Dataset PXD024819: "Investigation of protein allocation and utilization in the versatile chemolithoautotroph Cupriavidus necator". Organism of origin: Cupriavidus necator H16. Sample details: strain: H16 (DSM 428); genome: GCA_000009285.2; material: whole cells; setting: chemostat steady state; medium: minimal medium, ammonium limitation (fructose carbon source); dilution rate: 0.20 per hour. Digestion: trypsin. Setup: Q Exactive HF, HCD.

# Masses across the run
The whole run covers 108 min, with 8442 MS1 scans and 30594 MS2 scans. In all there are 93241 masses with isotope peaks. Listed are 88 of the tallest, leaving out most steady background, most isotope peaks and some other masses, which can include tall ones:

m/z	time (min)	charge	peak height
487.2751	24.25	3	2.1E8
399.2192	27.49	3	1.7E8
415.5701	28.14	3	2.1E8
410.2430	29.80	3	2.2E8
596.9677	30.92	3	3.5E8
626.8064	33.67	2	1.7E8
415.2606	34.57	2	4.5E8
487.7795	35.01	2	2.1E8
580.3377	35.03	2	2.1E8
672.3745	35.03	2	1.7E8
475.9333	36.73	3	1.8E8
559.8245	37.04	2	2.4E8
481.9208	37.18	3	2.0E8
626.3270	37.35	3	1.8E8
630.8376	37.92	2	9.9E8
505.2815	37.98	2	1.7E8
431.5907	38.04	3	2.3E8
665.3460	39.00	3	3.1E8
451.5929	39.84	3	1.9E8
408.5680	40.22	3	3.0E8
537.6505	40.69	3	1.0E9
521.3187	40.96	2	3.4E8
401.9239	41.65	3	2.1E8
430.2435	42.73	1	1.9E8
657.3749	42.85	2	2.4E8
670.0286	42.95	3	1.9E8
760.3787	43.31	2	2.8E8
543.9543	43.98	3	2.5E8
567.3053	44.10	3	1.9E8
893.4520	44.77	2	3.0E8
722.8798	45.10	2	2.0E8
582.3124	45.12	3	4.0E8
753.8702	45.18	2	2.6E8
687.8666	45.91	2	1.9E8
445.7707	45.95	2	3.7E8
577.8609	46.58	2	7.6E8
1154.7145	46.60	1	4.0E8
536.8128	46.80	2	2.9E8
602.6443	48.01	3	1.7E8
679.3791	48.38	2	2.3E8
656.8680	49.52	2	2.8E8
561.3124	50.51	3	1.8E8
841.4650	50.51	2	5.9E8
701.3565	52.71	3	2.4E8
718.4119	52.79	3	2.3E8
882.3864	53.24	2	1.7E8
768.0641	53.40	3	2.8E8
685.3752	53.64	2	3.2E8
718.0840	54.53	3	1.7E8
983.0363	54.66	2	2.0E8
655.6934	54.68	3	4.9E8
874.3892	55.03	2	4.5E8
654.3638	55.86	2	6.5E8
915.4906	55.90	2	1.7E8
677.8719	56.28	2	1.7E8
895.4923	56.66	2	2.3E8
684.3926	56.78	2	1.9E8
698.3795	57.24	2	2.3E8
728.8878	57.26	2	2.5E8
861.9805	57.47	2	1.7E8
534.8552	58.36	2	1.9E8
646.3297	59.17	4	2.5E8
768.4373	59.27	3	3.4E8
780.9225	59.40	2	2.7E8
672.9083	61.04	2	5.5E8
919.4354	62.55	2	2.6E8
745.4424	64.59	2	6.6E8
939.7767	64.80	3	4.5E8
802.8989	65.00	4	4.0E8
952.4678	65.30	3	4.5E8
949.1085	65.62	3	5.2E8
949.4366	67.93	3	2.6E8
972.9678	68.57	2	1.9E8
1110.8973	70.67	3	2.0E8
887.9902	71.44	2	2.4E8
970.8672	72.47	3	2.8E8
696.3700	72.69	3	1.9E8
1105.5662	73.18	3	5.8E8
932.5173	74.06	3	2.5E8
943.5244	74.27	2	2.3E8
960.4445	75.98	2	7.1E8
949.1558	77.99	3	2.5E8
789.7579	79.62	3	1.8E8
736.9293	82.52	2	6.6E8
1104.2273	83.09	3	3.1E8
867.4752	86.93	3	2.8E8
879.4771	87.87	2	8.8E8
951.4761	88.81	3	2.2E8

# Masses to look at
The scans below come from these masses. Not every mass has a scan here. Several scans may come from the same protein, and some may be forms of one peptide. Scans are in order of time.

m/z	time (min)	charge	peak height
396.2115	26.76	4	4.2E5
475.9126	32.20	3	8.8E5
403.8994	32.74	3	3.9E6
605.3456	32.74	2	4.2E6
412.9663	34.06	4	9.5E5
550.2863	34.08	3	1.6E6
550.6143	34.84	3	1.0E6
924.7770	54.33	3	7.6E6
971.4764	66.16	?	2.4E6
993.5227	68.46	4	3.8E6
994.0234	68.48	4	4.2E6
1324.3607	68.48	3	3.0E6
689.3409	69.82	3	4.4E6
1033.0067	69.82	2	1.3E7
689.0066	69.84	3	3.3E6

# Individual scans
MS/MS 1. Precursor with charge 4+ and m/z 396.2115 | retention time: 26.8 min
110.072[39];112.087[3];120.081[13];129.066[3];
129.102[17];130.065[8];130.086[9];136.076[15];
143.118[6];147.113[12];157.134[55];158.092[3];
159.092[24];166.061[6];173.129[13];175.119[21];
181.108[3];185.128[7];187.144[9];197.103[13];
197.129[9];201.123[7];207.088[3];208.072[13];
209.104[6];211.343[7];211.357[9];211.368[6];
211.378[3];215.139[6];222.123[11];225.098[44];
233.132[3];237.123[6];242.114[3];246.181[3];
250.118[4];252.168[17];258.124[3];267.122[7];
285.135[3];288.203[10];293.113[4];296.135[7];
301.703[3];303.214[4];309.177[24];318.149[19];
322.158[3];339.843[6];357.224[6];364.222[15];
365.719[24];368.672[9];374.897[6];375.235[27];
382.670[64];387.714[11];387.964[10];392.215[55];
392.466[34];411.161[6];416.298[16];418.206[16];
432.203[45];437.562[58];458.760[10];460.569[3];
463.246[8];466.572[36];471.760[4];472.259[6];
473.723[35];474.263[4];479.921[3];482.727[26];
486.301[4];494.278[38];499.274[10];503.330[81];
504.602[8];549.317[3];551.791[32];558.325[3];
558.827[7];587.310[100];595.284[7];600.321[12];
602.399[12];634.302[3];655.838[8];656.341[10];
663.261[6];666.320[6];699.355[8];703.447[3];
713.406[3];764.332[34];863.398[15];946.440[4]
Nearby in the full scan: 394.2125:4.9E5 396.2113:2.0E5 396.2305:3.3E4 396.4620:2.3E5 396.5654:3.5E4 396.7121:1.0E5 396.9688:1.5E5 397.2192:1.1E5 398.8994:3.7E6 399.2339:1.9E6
Top hit: ALSHADAWLTGQRR
Confidence in the match: very strong
Competing matches: none close
Protein: Adenosine 5'-phosphosulfate reductase (cysH, Q0K7E8)
Identified fragments: Imm-H at 110.07, Imm-R-NH3 at 112.09, a2 at 157.13, y1-NH3 at 158.09, Imm-W at 159.09, y1 at 175.12, b2 at 185.13, int(SHA) at 296.14, y5^2+ at 309.18, y6^2+ at 365.72, int(SHAD) at 411.16, y11^3+ at 437.56, y7^2+ at 458.76, y12^3+ at 466.57, y8^2+ at 494.28, y4-NH3 at 499.27, y9^2+ at 551.79, y10^2+ at 587.31, b6 at 595.28, y5-NH3 at 600.32, y11^2+ at 655.84, y11^2+ 13C at 656.34, b7 at 666.32, y12^2+ at 699.36, y6-NH3 at 713.41

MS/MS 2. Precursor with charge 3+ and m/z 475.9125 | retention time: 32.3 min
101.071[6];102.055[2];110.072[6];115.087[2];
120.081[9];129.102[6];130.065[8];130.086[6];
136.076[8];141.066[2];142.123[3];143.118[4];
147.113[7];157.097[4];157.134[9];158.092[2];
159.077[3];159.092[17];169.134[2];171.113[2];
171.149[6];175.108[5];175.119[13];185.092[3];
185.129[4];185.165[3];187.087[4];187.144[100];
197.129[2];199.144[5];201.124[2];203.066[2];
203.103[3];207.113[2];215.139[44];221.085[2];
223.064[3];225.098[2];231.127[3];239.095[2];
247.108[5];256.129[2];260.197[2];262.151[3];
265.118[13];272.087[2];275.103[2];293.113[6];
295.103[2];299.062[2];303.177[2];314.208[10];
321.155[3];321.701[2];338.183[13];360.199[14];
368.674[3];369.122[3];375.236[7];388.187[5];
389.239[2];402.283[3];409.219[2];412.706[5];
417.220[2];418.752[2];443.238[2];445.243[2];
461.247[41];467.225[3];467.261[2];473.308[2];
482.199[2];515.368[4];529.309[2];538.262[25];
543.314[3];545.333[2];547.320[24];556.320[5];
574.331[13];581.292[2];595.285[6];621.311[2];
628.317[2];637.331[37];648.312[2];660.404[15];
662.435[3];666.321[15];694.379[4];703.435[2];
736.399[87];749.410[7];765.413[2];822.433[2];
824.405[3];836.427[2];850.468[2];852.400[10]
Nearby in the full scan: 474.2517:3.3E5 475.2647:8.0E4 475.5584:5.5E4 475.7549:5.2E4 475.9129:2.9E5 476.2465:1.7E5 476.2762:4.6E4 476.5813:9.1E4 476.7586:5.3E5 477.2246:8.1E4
Against scan 1, the neutral mass is about 156.10 Da lighter. Shared peaks include scan 1's b2, b6, b7 and y1. Moved by the same mass, divided by the ion's charge: that scan's y5^2+ to 231.13 (y4^2+ here), y12^2+ to 621.31 (y11^2+ here).
Top hit: ALSHADAWLTGQR
Confidence in the match: very strong
Competing matches: none close
Protein: Adenosine 5'-phosphosulfate reductase (cysH, Q0K7E8)
Identified fragments: Imm-Q at 101.07, Imm-H at 110.07, a2 at 157.13, y1-NH3 at 158.09, Imm-W at 159.09, y1 at 175.12, b2 at 185.13, y4^2+ at 231.13, y2 at 303.18, int(LSH) at 338.18, y3 at 360.20, b4 at 409.22, y4-H2O at 443.24, y4 at 461.25, y5-H2O at 556.32, y5 at 574.33, b6 at 595.29, y11^2+ at 621.31, b7-H2O at 648.31, b7 at 666.32, a8 at 824.41, b8 at 852.40

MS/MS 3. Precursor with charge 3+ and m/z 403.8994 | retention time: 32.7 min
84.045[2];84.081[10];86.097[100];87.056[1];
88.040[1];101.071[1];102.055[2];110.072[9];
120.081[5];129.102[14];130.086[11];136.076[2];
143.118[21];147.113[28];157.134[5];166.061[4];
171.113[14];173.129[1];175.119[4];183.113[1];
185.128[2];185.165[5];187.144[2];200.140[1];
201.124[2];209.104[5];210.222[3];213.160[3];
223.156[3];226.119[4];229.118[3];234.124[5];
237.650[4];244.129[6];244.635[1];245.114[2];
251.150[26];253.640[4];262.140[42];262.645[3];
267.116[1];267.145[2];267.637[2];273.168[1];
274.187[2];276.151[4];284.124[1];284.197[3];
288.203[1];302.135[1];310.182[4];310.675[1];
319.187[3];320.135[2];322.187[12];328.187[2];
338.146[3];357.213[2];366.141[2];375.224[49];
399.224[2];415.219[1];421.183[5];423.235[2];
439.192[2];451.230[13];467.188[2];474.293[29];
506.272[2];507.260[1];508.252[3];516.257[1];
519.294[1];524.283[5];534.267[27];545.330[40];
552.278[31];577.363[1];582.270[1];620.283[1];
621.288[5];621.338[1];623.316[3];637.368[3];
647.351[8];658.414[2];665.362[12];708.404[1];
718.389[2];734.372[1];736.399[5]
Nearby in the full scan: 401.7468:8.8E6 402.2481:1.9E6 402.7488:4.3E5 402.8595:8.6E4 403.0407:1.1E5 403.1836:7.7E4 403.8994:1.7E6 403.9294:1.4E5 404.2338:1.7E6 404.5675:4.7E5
Top hit: LHAETLAVLDK
Confidence in the match: very strong
Competing matches: none close
Protein: Adenosine 5'-phosphosulfate reductase (cysH, Q0K7E8)
Identified fragments: Imm-E-H2O at 84.05, Imm-K-NH3 at 84.08, Imm-L/I at 86.10, Imm-D at 88.04, Imm-E at 102.06, Imm-H at 110.07, y1-H2O at 129.10, y1-NH3 at 130.09, int(AV-CO) at 143.12, y1 at 147.11, int(LA-CO) at 157.13, int(AV) at 171.11, int(LA) at 185.13, int(VL-CO) at 185.17, int(LD-CO) at 201.12, int(HA) at 209.10, int(VL) at 213.16, a2 at 223.16, b4^2+ at 226.12, int(LD) at 229.12, y4^2+ at 237.65, y2-H2O at 244.13, y2-NH3 at 245.11, b2 at 251.15, y2 at 262.14, b5-H2O^2+ at 267.64, y5^2+ at 273.17, int(AET-H2O) at 284.12, int(LAV) at 284.20, int(AET) at 302.14, int(HAE-H2O) at 320.14, b3 at 322.19, int(VLD) at 328.19, int(HAE) at 338.15, y3-H2O at 357.21, y3 at 375.22, int(AVLD) at 399.22, int(AETL) at 415.22, a4 at 423.24, int(HAET) at 439.19, b4 at 451.23, y4 at 474.29, a5 at 524.28, b5-H2O at 534.27, y5 at 545.33, b5 at 552.28, a6 at 637.37, b6-H2O at 647.35, y6 at 658.41, b6 at 665.36, a7 at 708.40, b7-H2O at 718.39, b7 at 736.40

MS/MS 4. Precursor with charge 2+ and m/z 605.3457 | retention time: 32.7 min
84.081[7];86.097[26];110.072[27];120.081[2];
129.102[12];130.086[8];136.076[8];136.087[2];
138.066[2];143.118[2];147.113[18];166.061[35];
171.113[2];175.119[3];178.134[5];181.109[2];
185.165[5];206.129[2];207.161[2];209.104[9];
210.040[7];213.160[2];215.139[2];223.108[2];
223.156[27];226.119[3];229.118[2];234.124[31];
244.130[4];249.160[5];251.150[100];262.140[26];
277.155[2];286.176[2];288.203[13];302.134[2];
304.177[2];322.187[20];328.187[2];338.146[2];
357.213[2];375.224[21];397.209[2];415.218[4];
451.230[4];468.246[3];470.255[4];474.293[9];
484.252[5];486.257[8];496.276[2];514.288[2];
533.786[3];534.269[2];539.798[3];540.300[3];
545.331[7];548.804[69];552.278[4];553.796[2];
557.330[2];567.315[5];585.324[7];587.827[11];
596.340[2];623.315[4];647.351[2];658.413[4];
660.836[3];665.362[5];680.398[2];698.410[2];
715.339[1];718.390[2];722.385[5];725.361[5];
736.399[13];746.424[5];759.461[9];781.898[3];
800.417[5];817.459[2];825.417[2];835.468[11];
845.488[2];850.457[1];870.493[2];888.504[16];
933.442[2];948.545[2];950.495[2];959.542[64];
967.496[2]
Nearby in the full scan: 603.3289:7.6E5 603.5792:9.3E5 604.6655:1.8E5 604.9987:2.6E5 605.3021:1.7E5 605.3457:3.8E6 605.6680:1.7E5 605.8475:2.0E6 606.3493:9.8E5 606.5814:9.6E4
Same neutral mass as scan 3, in a different charge state and at about the same time. Recurring here: that scan's b6, b7, y1, y2, y3, y4, y5 and y6.
Top hit: LHAETLAVLDK
Confidence in the match: very strong
Competing matches: none close
Protein: Adenosine 5'-phosphosulfate reductase (cysH, Q0K7E8)
Identified fragments: Imm-K-NH3 at 84.08, Imm-L/I at 86.10, Imm-H at 110.07, y1-H2O at 129.10, y1-NH3 at 130.09, int(AV-CO) at 143.12, y1 at 147.11, int(AV) at 171.11, int(HA-CO) at 181.11, int(VL-CO) at 185.17, int(HA) at 209.10, int(VL) at 213.16, int(TL) at 215.14, a2 at 223.16, int(LD) at 229.12, y2-H2O at 244.13, b2 at 251.15, y2 at 262.14, int(TLA) at 286.18, int(AET) at 302.13, b3-H2O at 304.18, b3 at 322.19, int(VLD) at 328.19, int(HAE) at 338.15, y3-H2O at 357.21, y3 at 375.22, int(AETL) at 415.22, b4 at 451.23, y4 at 474.29, b5-H2O at 534.27, y10-H2O^2+ at 539.80, y10-H2O^2+ 13C at 540.30, y5 at 545.33, y10^2+ at 548.80, b5 at 552.28, p-H2O^2+ at 596.34, b6-H2O at 647.35, y6 at 658.41, b6 at 665.36, b7-H2O at 718.39, b7 at 736.40, y7 at 759.46, b8-H2O at 817.46, b8 at 835.47, y8-H2O at 870.49, y8 at 888.50, b9 at 948.55, y9 at 959.54

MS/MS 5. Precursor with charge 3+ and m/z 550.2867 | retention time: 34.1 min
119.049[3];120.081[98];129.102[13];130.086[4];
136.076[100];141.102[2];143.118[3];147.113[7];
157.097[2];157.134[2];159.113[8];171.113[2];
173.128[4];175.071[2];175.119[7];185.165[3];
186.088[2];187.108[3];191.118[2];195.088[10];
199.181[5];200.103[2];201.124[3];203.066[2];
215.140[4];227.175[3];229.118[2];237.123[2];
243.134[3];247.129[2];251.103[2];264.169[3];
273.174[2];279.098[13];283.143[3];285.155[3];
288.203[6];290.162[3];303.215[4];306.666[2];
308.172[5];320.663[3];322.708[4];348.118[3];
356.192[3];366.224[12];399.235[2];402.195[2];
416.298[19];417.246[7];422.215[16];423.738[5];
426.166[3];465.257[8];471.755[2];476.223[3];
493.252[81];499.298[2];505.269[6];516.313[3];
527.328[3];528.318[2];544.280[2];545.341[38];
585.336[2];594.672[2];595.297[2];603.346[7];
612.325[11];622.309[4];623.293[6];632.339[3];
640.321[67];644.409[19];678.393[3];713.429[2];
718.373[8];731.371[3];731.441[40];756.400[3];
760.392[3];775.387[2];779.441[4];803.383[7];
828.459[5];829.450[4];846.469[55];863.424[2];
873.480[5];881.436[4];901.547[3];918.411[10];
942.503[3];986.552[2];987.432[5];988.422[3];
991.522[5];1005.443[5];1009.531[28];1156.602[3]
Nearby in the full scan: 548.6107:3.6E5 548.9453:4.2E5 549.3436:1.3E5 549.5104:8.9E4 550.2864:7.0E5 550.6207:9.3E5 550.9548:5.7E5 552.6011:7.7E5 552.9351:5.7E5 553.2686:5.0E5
Top hit: HGLNAFYDSVELRK
Confidence in the match: very strong
Competing matches: none close
Protein: Adenosine 5'-phosphosulfate reductase (cysH, Q0K7E8)
Identified fragments: Imm-F at 120.08, y1-H2O at 129.10, y1-NH3 at 130.09, Imm-Y at 136.08, int(GL-CO) at 143.12, y1 at 147.11, int(SV-CO) at 159.11, int(GL) at 171.11, int(DS-CO) at 175.07, int(NA) at 186.09, int(SV) at 187.11, b2 at 195.09, int(VE-CO) at 201.12, int(DS) at 203.07, int(EL-CO) at 215.14, int(VE) at 229.12, int(EL) at 243.13, b5^2+ at 247.13, int(YD-CO) at 251.10, y4-H2O^2+ at 264.17, y4^2+ at 273.17, int(YD) at 279.10, int(GLN) at 285.16, b3-H2O at 290.16, y2 at 303.22, b3 at 308.17, b6^2+ at 320.66, y5^2+ at 322.71, int(GLNA) at 356.19, y6^2+ at 366.22, int(ELR) at 399.24, b7^2+ at 402.20, y3 at 416.30, b4 at 422.22, y7^2+ at 423.74, int(FYD) at 426.17, a5 at 465.26, b5-NH3 at 476.22, b5 at 493.25, y8^2+ at 505.27, y4-H2O at 527.33, y4-NH3 at 528.32, p-H2O^3+ at 544.28, y4 at 545.34, a6 at 612.33, b6-H2O at 622.31, b6-NH3 at 623.29, b6 at 640.32, y5 at 644.41, y6-H2O at 713.43, y6 at 731.44, y13^2+ at 756.40, a7 at 775.39, b7 at 803.38, y7-H2O at 828.46, y7 at 846.47, b8 at 918.41, b9-H2O at 987.43, b9-NH3 at 988.42, y8-H2O at 991.52, b9 at 1005.44, y8 at 1009.53, y9 at 1156.60

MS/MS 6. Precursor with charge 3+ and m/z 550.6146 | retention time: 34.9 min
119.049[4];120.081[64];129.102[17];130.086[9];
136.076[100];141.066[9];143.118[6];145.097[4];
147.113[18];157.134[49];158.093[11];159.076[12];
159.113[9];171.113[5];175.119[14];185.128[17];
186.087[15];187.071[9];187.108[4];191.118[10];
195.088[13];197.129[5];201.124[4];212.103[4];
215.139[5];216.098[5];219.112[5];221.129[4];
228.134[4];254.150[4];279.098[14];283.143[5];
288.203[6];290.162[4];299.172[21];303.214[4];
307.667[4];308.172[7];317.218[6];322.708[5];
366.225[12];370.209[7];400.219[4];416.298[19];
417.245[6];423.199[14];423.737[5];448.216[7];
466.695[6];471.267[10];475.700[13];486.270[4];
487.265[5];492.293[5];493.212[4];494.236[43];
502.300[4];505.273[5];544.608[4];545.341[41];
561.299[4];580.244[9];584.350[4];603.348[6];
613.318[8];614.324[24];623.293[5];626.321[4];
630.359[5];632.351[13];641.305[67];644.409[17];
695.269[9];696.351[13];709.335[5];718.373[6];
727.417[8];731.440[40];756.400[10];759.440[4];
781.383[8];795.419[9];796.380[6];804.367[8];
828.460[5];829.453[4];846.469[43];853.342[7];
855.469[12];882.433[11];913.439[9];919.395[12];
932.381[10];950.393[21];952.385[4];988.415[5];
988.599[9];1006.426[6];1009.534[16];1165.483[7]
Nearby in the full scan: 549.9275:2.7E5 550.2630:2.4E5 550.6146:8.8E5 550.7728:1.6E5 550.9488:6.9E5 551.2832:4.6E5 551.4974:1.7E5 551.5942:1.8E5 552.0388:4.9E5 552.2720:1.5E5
Against scan 5, the neutral mass is about 0.98 Da heavier. Shared peaks include scan 5's y5, y5^2+, y6, y6^2+, y7, y7^2+, y8 and y8^2+. Moved by the same mass: that scan's b4 to 423.20, b5 to 494.24, b6 to 641.31, b7 to 804.37, b8 to 919.40.
Top hit: HGLN[+0.9840]AFYDSVELRK
Confidence in the match: very strong
Competing matches: none close
Protein: Adenosine 5'-phosphosulfate reductase (cysH, Q0K7E8)
Identified fragments: Imm-F at 120.08, y1-H2O at 129.10, y1-NH3 at 130.09, Imm-Y at 136.08, int(GL-CO) at 143.12, y1 at 147.11, int(N[+0.9840]A-CO) at 159.08, int(SV-CO) at 159.11, int(GL) at 171.11, int(N[+0.9840]A) at 187.07, int(SV) at 187.11, int(AF-CO) at 191.12, b2 at 195.09, b4^2+ at 212.10, int(AF) at 219.11, int(YD) at 279.10, b3-H2O at 290.16, y2 at 303.21, b3 at 308.17, y5^2+ at 322.71, y6^2+ at 366.23, y3 at 416.30, b4 at 423.20, y7^2+ at 423.74, b5 at 494.24, y8^2+ at 505.27, p-H2O^3+ at 544.61, y4 at 545.34, y10^2+ at 614.32, b6-H2O at 623.29, b6 at 641.31, y5 at 644.41, y6 at 731.44, b7 at 804.37, y7-H2O at 828.46, y7 at 846.47, b8 at 919.40, b9-H2O at 988.42, b9 at 1006.43, y8 at 1009.53

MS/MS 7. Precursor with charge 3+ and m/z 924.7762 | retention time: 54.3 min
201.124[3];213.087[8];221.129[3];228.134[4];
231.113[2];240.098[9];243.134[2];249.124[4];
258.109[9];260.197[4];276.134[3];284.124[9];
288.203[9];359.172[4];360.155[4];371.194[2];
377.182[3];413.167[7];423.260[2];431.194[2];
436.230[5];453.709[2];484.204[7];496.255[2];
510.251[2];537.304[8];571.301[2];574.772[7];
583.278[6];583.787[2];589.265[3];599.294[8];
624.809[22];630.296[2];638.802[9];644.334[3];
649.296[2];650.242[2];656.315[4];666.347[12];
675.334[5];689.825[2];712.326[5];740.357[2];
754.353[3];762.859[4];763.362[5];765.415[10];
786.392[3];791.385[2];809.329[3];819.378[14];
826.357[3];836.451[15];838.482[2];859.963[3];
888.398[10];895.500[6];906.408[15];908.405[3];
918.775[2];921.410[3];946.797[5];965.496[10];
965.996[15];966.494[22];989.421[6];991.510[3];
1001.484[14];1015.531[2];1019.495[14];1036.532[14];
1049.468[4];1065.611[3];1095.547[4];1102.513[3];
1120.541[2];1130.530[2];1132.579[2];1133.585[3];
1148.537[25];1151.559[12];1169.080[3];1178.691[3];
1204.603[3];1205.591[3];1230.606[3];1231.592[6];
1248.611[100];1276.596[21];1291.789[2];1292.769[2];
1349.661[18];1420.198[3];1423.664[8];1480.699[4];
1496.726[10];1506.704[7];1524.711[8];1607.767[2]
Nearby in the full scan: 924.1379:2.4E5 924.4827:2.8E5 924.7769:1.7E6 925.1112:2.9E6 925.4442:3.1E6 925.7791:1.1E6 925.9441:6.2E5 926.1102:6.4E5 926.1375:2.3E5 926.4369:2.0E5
Top hit: VQAHYGYSIEQFTPDAEAVENYLK
Confidence in the match: very strong
Competing matches: none close
Protein: Adenosine 5'-phosphosulfate reductase (cysH, Q0K7E8)
Identified fragments: int(SI) at 201.12, int(PD) at 213.09, int(FT-CO) at 221.13, b2 at 228.13, int(FT-H2O) at 231.11, int(EQ-H2O) at 240.10, int(IE) at 243.13, int(FT) at 249.12, int(EQ) at 258.11, y2 at 260.20, int(QF) at 276.13, int(PDA) at 284.12, int(QFT-H2O) at 359.17, int(IEQ) at 371.19, int(QFT) at 377.18, int(PDAE) at 413.17, y3 at 423.26, b4 at 436.23, b8^2+ at 453.71, int(PDAEA) at 484.20, b9^2+ at 510.25, y4 at 537.30, a5 at 571.30, b10^2+ at 574.77, b5 at 599.29, y11^2+ at 624.81, b11^2+ at 638.80, b6 at 656.32, y5 at 666.35, y12^2+ at 675.33, y13-NH3^2+ at 740.36, b13-NH3^2+ at 754.35, b13^2+ at 762.86, b13^2+ 13C at 763.36, y6 at 765.42, a7 at 791.39, b7 at 819.38, y7 at 836.45, b8-H2O at 888.40, b8 at 906.41, p-H2O^3+ at 918.78, y8 at 965.50, b9-H2O at 1001.48, b9 at 1019.50, y9 at 1036.53, a10 at 1120.54, b10-H2O at 1130.53, b10 at 1148.54, y10 at 1151.56, y11-H2O at 1230.61, y11-NH3 at 1231.59, y11 at 1248.61, b11 at 1276.60, y12 at 1349.66, b12 at 1423.66, y13 at 1496.73, b13-H2O at 1506.70, b13 at 1524.71, y14-NH3 at 1607.77

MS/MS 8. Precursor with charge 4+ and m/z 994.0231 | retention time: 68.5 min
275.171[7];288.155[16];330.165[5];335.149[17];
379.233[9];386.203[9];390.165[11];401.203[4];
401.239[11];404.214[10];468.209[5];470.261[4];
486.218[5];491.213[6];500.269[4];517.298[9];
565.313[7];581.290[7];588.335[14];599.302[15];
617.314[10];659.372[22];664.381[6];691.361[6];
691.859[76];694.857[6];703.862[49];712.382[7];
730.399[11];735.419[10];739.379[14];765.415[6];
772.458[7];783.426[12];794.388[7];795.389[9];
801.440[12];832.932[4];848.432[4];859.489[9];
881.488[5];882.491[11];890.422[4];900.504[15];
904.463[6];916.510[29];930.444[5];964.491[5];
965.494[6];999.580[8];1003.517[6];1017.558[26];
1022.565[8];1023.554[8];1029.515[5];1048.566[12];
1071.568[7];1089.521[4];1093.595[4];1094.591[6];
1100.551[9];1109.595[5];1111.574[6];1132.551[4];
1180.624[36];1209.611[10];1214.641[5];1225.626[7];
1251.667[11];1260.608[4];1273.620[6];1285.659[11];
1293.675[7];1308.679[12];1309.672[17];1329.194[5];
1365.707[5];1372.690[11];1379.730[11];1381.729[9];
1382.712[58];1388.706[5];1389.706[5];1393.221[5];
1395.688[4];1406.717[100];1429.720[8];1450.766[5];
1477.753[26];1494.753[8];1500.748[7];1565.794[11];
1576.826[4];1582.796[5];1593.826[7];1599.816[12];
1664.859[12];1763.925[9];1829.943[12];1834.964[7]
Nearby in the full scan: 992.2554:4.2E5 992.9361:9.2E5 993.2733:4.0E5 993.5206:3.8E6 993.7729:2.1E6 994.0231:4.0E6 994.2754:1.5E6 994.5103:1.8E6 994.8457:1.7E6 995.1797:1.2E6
Top hit: STVLSEIAVVDAGAASAMRPPALWVAPEYTGSIAALEQK isolated at M+3
Confidence in the match: very strong
Competing matches: none close
Protein: Adenosine 5'-phosphosulfate reductase (cysH, Q0K7E8)
Identified fragments: y2 at 275.17, b3 at 288.16, int(LSE) at 330.17, int(PPAL) at 379.23, y3-H2O at 386.20, int(PEY) at 390.17, int(SEIA) at 401.20, b4 at 401.24, y3 at 404.21, b5-H2O at 470.26, int(PEYT) at 491.21, y4-NH3 at 500.27, y4 at 517.30, int(PPALW) at 565.31, y5 at 588.34, b6-H2O at 599.30, b6 at 617.31, y6 at 659.37, int(PPALWV) at 664.38, y13-H2O^2+ at 694.86, y13^2+ at 703.86, b7-H2O at 712.38, b7 at 730.40, y14^2+ at 739.38, y7 at 772.46, b8-H2O at 783.43, b8 at 801.44, y8 at 859.49, b9-H2O at 882.49, b9 at 900.50, y9 at 916.51, y18-NH3^2+ at 965.49, b10 at 999.58, b21-H2O^2+ at 1003.52, y10 at 1017.56, y11 at 1180.62, y22^2+ at 1214.64, y24^2+ at 1293.68, y12 at 1309.67, y25^2+ at 1329.19, y13-H2O at 1388.71, y13-H2O 13C at 1389.71, y27^2+ at 1393.22, y13 at 1406.72, y14 at 1477.75, y15 at 1576.83, b32^2+ at 1599.82, b19 at 1829.94

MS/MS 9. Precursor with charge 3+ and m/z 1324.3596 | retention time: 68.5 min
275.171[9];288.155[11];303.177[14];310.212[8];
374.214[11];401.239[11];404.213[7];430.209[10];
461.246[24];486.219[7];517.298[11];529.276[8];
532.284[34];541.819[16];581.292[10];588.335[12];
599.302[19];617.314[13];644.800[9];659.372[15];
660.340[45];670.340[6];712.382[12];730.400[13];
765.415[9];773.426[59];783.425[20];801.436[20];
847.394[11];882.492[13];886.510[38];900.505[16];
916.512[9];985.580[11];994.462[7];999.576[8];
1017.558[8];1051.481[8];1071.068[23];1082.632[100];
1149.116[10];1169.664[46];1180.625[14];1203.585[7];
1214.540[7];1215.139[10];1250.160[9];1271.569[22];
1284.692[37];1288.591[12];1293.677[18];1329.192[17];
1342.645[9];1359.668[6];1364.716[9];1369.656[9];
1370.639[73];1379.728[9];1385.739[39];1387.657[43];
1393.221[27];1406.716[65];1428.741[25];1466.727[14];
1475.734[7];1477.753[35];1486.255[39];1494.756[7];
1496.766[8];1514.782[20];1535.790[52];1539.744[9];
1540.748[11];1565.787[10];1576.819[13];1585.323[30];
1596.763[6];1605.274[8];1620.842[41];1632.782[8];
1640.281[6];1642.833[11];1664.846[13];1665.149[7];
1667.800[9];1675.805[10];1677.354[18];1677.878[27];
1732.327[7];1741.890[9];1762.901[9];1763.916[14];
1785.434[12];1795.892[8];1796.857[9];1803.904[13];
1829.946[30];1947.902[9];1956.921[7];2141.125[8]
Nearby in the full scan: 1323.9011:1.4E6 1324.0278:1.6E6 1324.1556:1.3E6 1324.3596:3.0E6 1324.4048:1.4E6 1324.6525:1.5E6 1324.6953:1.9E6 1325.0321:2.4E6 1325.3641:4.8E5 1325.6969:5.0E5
Top hit: STVLSEIAVVDAGAASAMRPPALWVAPEYTGSIAALEQK isolated at M+1
Confidence in the match: very strong
Competing matches: none close
Protein: Adenosine 5'-phosphosulfate reductase (cysH, Q0K7E8)
Identified fragments: y2 at 275.17, b3 at 288.16, b4 at 401.24, y3 at 404.21, y4 at 517.30, y5 at 588.34, b6-H2O at 599.30, b6 at 617.31, y6 at 659.37, b7-H2O at 712.38, b7 at 730.40, b8-H2O at 783.43, b8 at 801.44, b9-H2O at 882.49, b9 at 900.51, y9 at 916.51, b10 at 999.58, y10 at 1017.56, y20^2+ at 1071.07, y21^2+ at 1149.12, y11 at 1180.63, y23^2+ at 1250.16, y24^2+ at 1293.68, y25^2+ at 1329.19, y26^2+ at 1364.72, y27^2+ at 1393.22, y13 at 1406.72, y28^2+ at 1428.74, y14 at 1477.75, y29^2+ at 1486.26, y30^2+ at 1535.79, y15 at 1576.82, y31^2+ at 1585.32, y32^2+ at 1620.84, y34^2+ at 1741.89, y16 at 1762.90, y16 13C at 1763.92, y35^2+ at 1785.43, b19 at 1829.95, y20 at 2141.13

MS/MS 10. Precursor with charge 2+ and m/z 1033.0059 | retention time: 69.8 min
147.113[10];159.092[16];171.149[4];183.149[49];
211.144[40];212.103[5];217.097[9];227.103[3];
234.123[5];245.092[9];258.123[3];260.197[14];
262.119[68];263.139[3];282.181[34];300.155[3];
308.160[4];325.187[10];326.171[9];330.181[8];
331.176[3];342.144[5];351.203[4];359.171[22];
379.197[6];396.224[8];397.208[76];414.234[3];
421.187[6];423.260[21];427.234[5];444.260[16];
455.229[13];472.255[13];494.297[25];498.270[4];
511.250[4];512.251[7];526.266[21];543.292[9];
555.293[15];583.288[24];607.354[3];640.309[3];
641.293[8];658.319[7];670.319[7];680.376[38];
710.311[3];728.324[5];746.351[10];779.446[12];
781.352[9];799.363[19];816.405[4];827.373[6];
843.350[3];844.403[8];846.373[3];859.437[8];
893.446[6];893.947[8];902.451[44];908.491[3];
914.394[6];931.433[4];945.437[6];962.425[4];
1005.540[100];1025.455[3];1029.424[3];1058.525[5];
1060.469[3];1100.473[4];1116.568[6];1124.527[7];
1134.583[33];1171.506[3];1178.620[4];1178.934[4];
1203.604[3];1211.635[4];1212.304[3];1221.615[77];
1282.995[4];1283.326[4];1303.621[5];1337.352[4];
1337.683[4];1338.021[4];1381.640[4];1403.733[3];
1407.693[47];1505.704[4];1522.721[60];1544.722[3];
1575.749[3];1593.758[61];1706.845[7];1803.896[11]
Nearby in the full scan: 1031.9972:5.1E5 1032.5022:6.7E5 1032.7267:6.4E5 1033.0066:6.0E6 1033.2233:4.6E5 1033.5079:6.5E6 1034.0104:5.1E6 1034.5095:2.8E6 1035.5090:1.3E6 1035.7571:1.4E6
Top hit: FNPLADWSEPEVWAYLK
Confidence in the match: very strong
Competing matches: none close
Protein: Adenosine 5'-phosphosulfate reductase (cysH, Q0K7E8)
Identified fragments: y1 at 147.11, Imm-W at 159.09, int(PL-CO) at 183.15, int(PL) at 211.14, int(NP) at 212.10, int(EP) at 227.10, a2 at 234.12, b2-NH3 at 245.09, int(WA) at 258.12, y2 at 260.20, b2 at 262.12, int(PLA) at 282.18, int(LAD) at 300.16, int(PEV-H2O) at 308.16, int(NPL) at 325.19, int(PEV) at 326.17, a3 at 331.18, b3-NH3 at 342.14, b3 at 359.17, int(NPLA) at 396.22, int(PLAD) at 397.21, int(WAY) at 421.19, y3 at 423.26, a4 at 444.26, b4-NH3 at 455.23, b4 at 472.26, y4 at 494.30, int(PEVW) at 512.25, b5-NH3 at 526.27, b5 at 543.29, int(PLADW) at 583.29, b6-H2O at 640.31, b6-NH3 at 641.29, b6 at 658.32, int(PLADWS) at 670.32, y5 at 680.38, int(PEVWAY) at 746.35, y6 at 779.45, a7 at 816.41, b7-NH3 at 827.37, b7 at 844.40, y15-H2O^2+ at 893.45, y15-H2O^2+ 13C at 893.95, y15^2+ at 902.45, y7 at 908.49, b8 at 931.43, y8 at 1005.54, b9 at 1060.47, y9-H2O at 1116.57, y9 at 1134.58, y10-H2O at 1203.60, y10 at 1221.62, y11 at 1407.69, y12-NH3 at 1505.70, y12 at 1522.72, y13-H2O at 1575.75, y13 at 1593.76, y14 at 1706.85, y15 at 1803.90

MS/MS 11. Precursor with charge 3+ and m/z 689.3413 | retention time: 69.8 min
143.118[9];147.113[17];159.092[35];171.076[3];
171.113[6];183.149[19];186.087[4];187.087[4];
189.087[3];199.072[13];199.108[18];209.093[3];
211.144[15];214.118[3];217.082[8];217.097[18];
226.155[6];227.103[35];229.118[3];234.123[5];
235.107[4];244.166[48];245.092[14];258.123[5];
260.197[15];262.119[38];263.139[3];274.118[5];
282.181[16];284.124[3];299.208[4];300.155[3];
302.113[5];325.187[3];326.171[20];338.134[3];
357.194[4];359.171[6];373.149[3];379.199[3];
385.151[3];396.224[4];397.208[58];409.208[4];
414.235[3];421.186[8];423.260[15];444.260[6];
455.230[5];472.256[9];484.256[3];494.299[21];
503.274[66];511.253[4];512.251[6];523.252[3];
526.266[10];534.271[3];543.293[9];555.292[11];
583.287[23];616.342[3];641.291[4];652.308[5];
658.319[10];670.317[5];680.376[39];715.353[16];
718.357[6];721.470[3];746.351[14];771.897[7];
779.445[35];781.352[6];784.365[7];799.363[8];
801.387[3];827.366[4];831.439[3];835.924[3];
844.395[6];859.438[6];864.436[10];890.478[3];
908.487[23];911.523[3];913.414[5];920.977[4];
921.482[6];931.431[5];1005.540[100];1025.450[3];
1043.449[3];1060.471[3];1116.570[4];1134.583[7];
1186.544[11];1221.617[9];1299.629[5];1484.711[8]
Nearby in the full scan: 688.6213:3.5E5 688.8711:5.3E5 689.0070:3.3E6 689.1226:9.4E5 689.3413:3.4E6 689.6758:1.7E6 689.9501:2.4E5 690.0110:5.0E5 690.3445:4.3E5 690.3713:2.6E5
Top hit: FNPLADWSEPEVWAYLK isolated at M+1
Confidence in the match: very strong
Competing matches: none close
Protein: Adenosine 5'-phosphosulfate reductase (cysH, Q0K7E8)
Identified fragments: y1 at 147.11, Imm-W at 159.09, int(PL-CO) at 183.15, int(SE-CO) at 189.09, int(SE-H2O) at 199.07, int(EP-CO) at 199.11, int(EP-H2O) at 209.09, int(PL) at 211.14, int(SE) at 217.08, int(EP) at 227.10, int(EV) at 229.12, a2 at 234.12, int(AY) at 235.11, b2-NH3 at 245.09, int(WA) at 258.12, y2 at 260.20, b2 at 262.12, int(WS) at 274.12, int(PLA) at 282.18, int(LAD) at 300.16, int(DW) at 302.11, int(NPL) at 325.19, int(PEV) at 326.17, int(VWA) at 357.19, b3 at 359.17, int(ADW) at 373.15, int(NPLA) at 396.22, int(PLAD) at 397.21, int(WAY) at 421.19, y3 at 423.26, a4 at 444.26, b4-NH3 at 455.23, b4 at 472.26, y4 at 494.30, y8^2+ at 503.27, int(PEVW) at 512.25, b5-NH3 at 526.27, int(WAYL) at 534.27, b5 at 543.29, int(PLADW) at 583.29, b6-NH3 at 641.29, b6 at 658.32, int(PLADWS) at 670.32, y5 at 680.38, int(PEVWAY) at 746.35, y6 at 779.45, b7-NH3 at 827.37, b7 at 844.40, y7-H2O at 890.48, y7 at 908.49, b8-H2O at 913.41, b8 at 931.43, y8 at 1005.54, b9-NH3 at 1043.45, b9 at 1060.47, y9-H2O at 1116.57, y9 at 1134.58, y10 at 1221.62

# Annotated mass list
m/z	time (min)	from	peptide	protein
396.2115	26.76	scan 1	ALSHADAWLTGQRR	cysH
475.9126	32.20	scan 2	ALSHADAWLTGQR	cysH
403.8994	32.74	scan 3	LHAETLAVLDK	cysH
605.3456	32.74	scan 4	LHAETLAVLDK	cysH
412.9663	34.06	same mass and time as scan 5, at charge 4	HGLNAFYDSVELRK	cysH
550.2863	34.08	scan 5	HGLNAFYDSVELRK	cysH
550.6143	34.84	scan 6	HGLN[+0.9840]AFYDSVELRK	cysH
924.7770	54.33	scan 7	VQAHYGYSIEQFTPDAEAVENYLK	cysH
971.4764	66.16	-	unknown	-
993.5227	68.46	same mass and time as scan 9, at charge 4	STVLSEIAVVDAGAASAMRPPALWVAPEYTGSIAALEQK isolated at M+1	cysH
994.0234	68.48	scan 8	STVLSEIAVVDAGAASAMRPPALWVAPEYTGSIAALEQK isolated at M+3	cysH
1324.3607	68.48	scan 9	STVLSEIAVVDAGAASAMRPPALWVAPEYTGSIAALEQK isolated at M+1	cysH
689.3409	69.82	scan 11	FNPLADWSEPEVWAYLK isolated at M+1	cysH
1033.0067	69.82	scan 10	FNPLADWSEPEVWAYLK	cysH
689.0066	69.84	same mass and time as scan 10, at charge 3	FNPLADWSEPEVWAYLK	cysH

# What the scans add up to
- Scans 1, 2, 3, 4, 5, 6, 7, 8, 9, 10 and 11: 7 peptides of Adenosine 5'-phosphosulfate reductase (cysH, Q0K7E8). These scans cover residues 2-40, 96-130, 132-145, 159-172 and 195-211 of its 267 residues.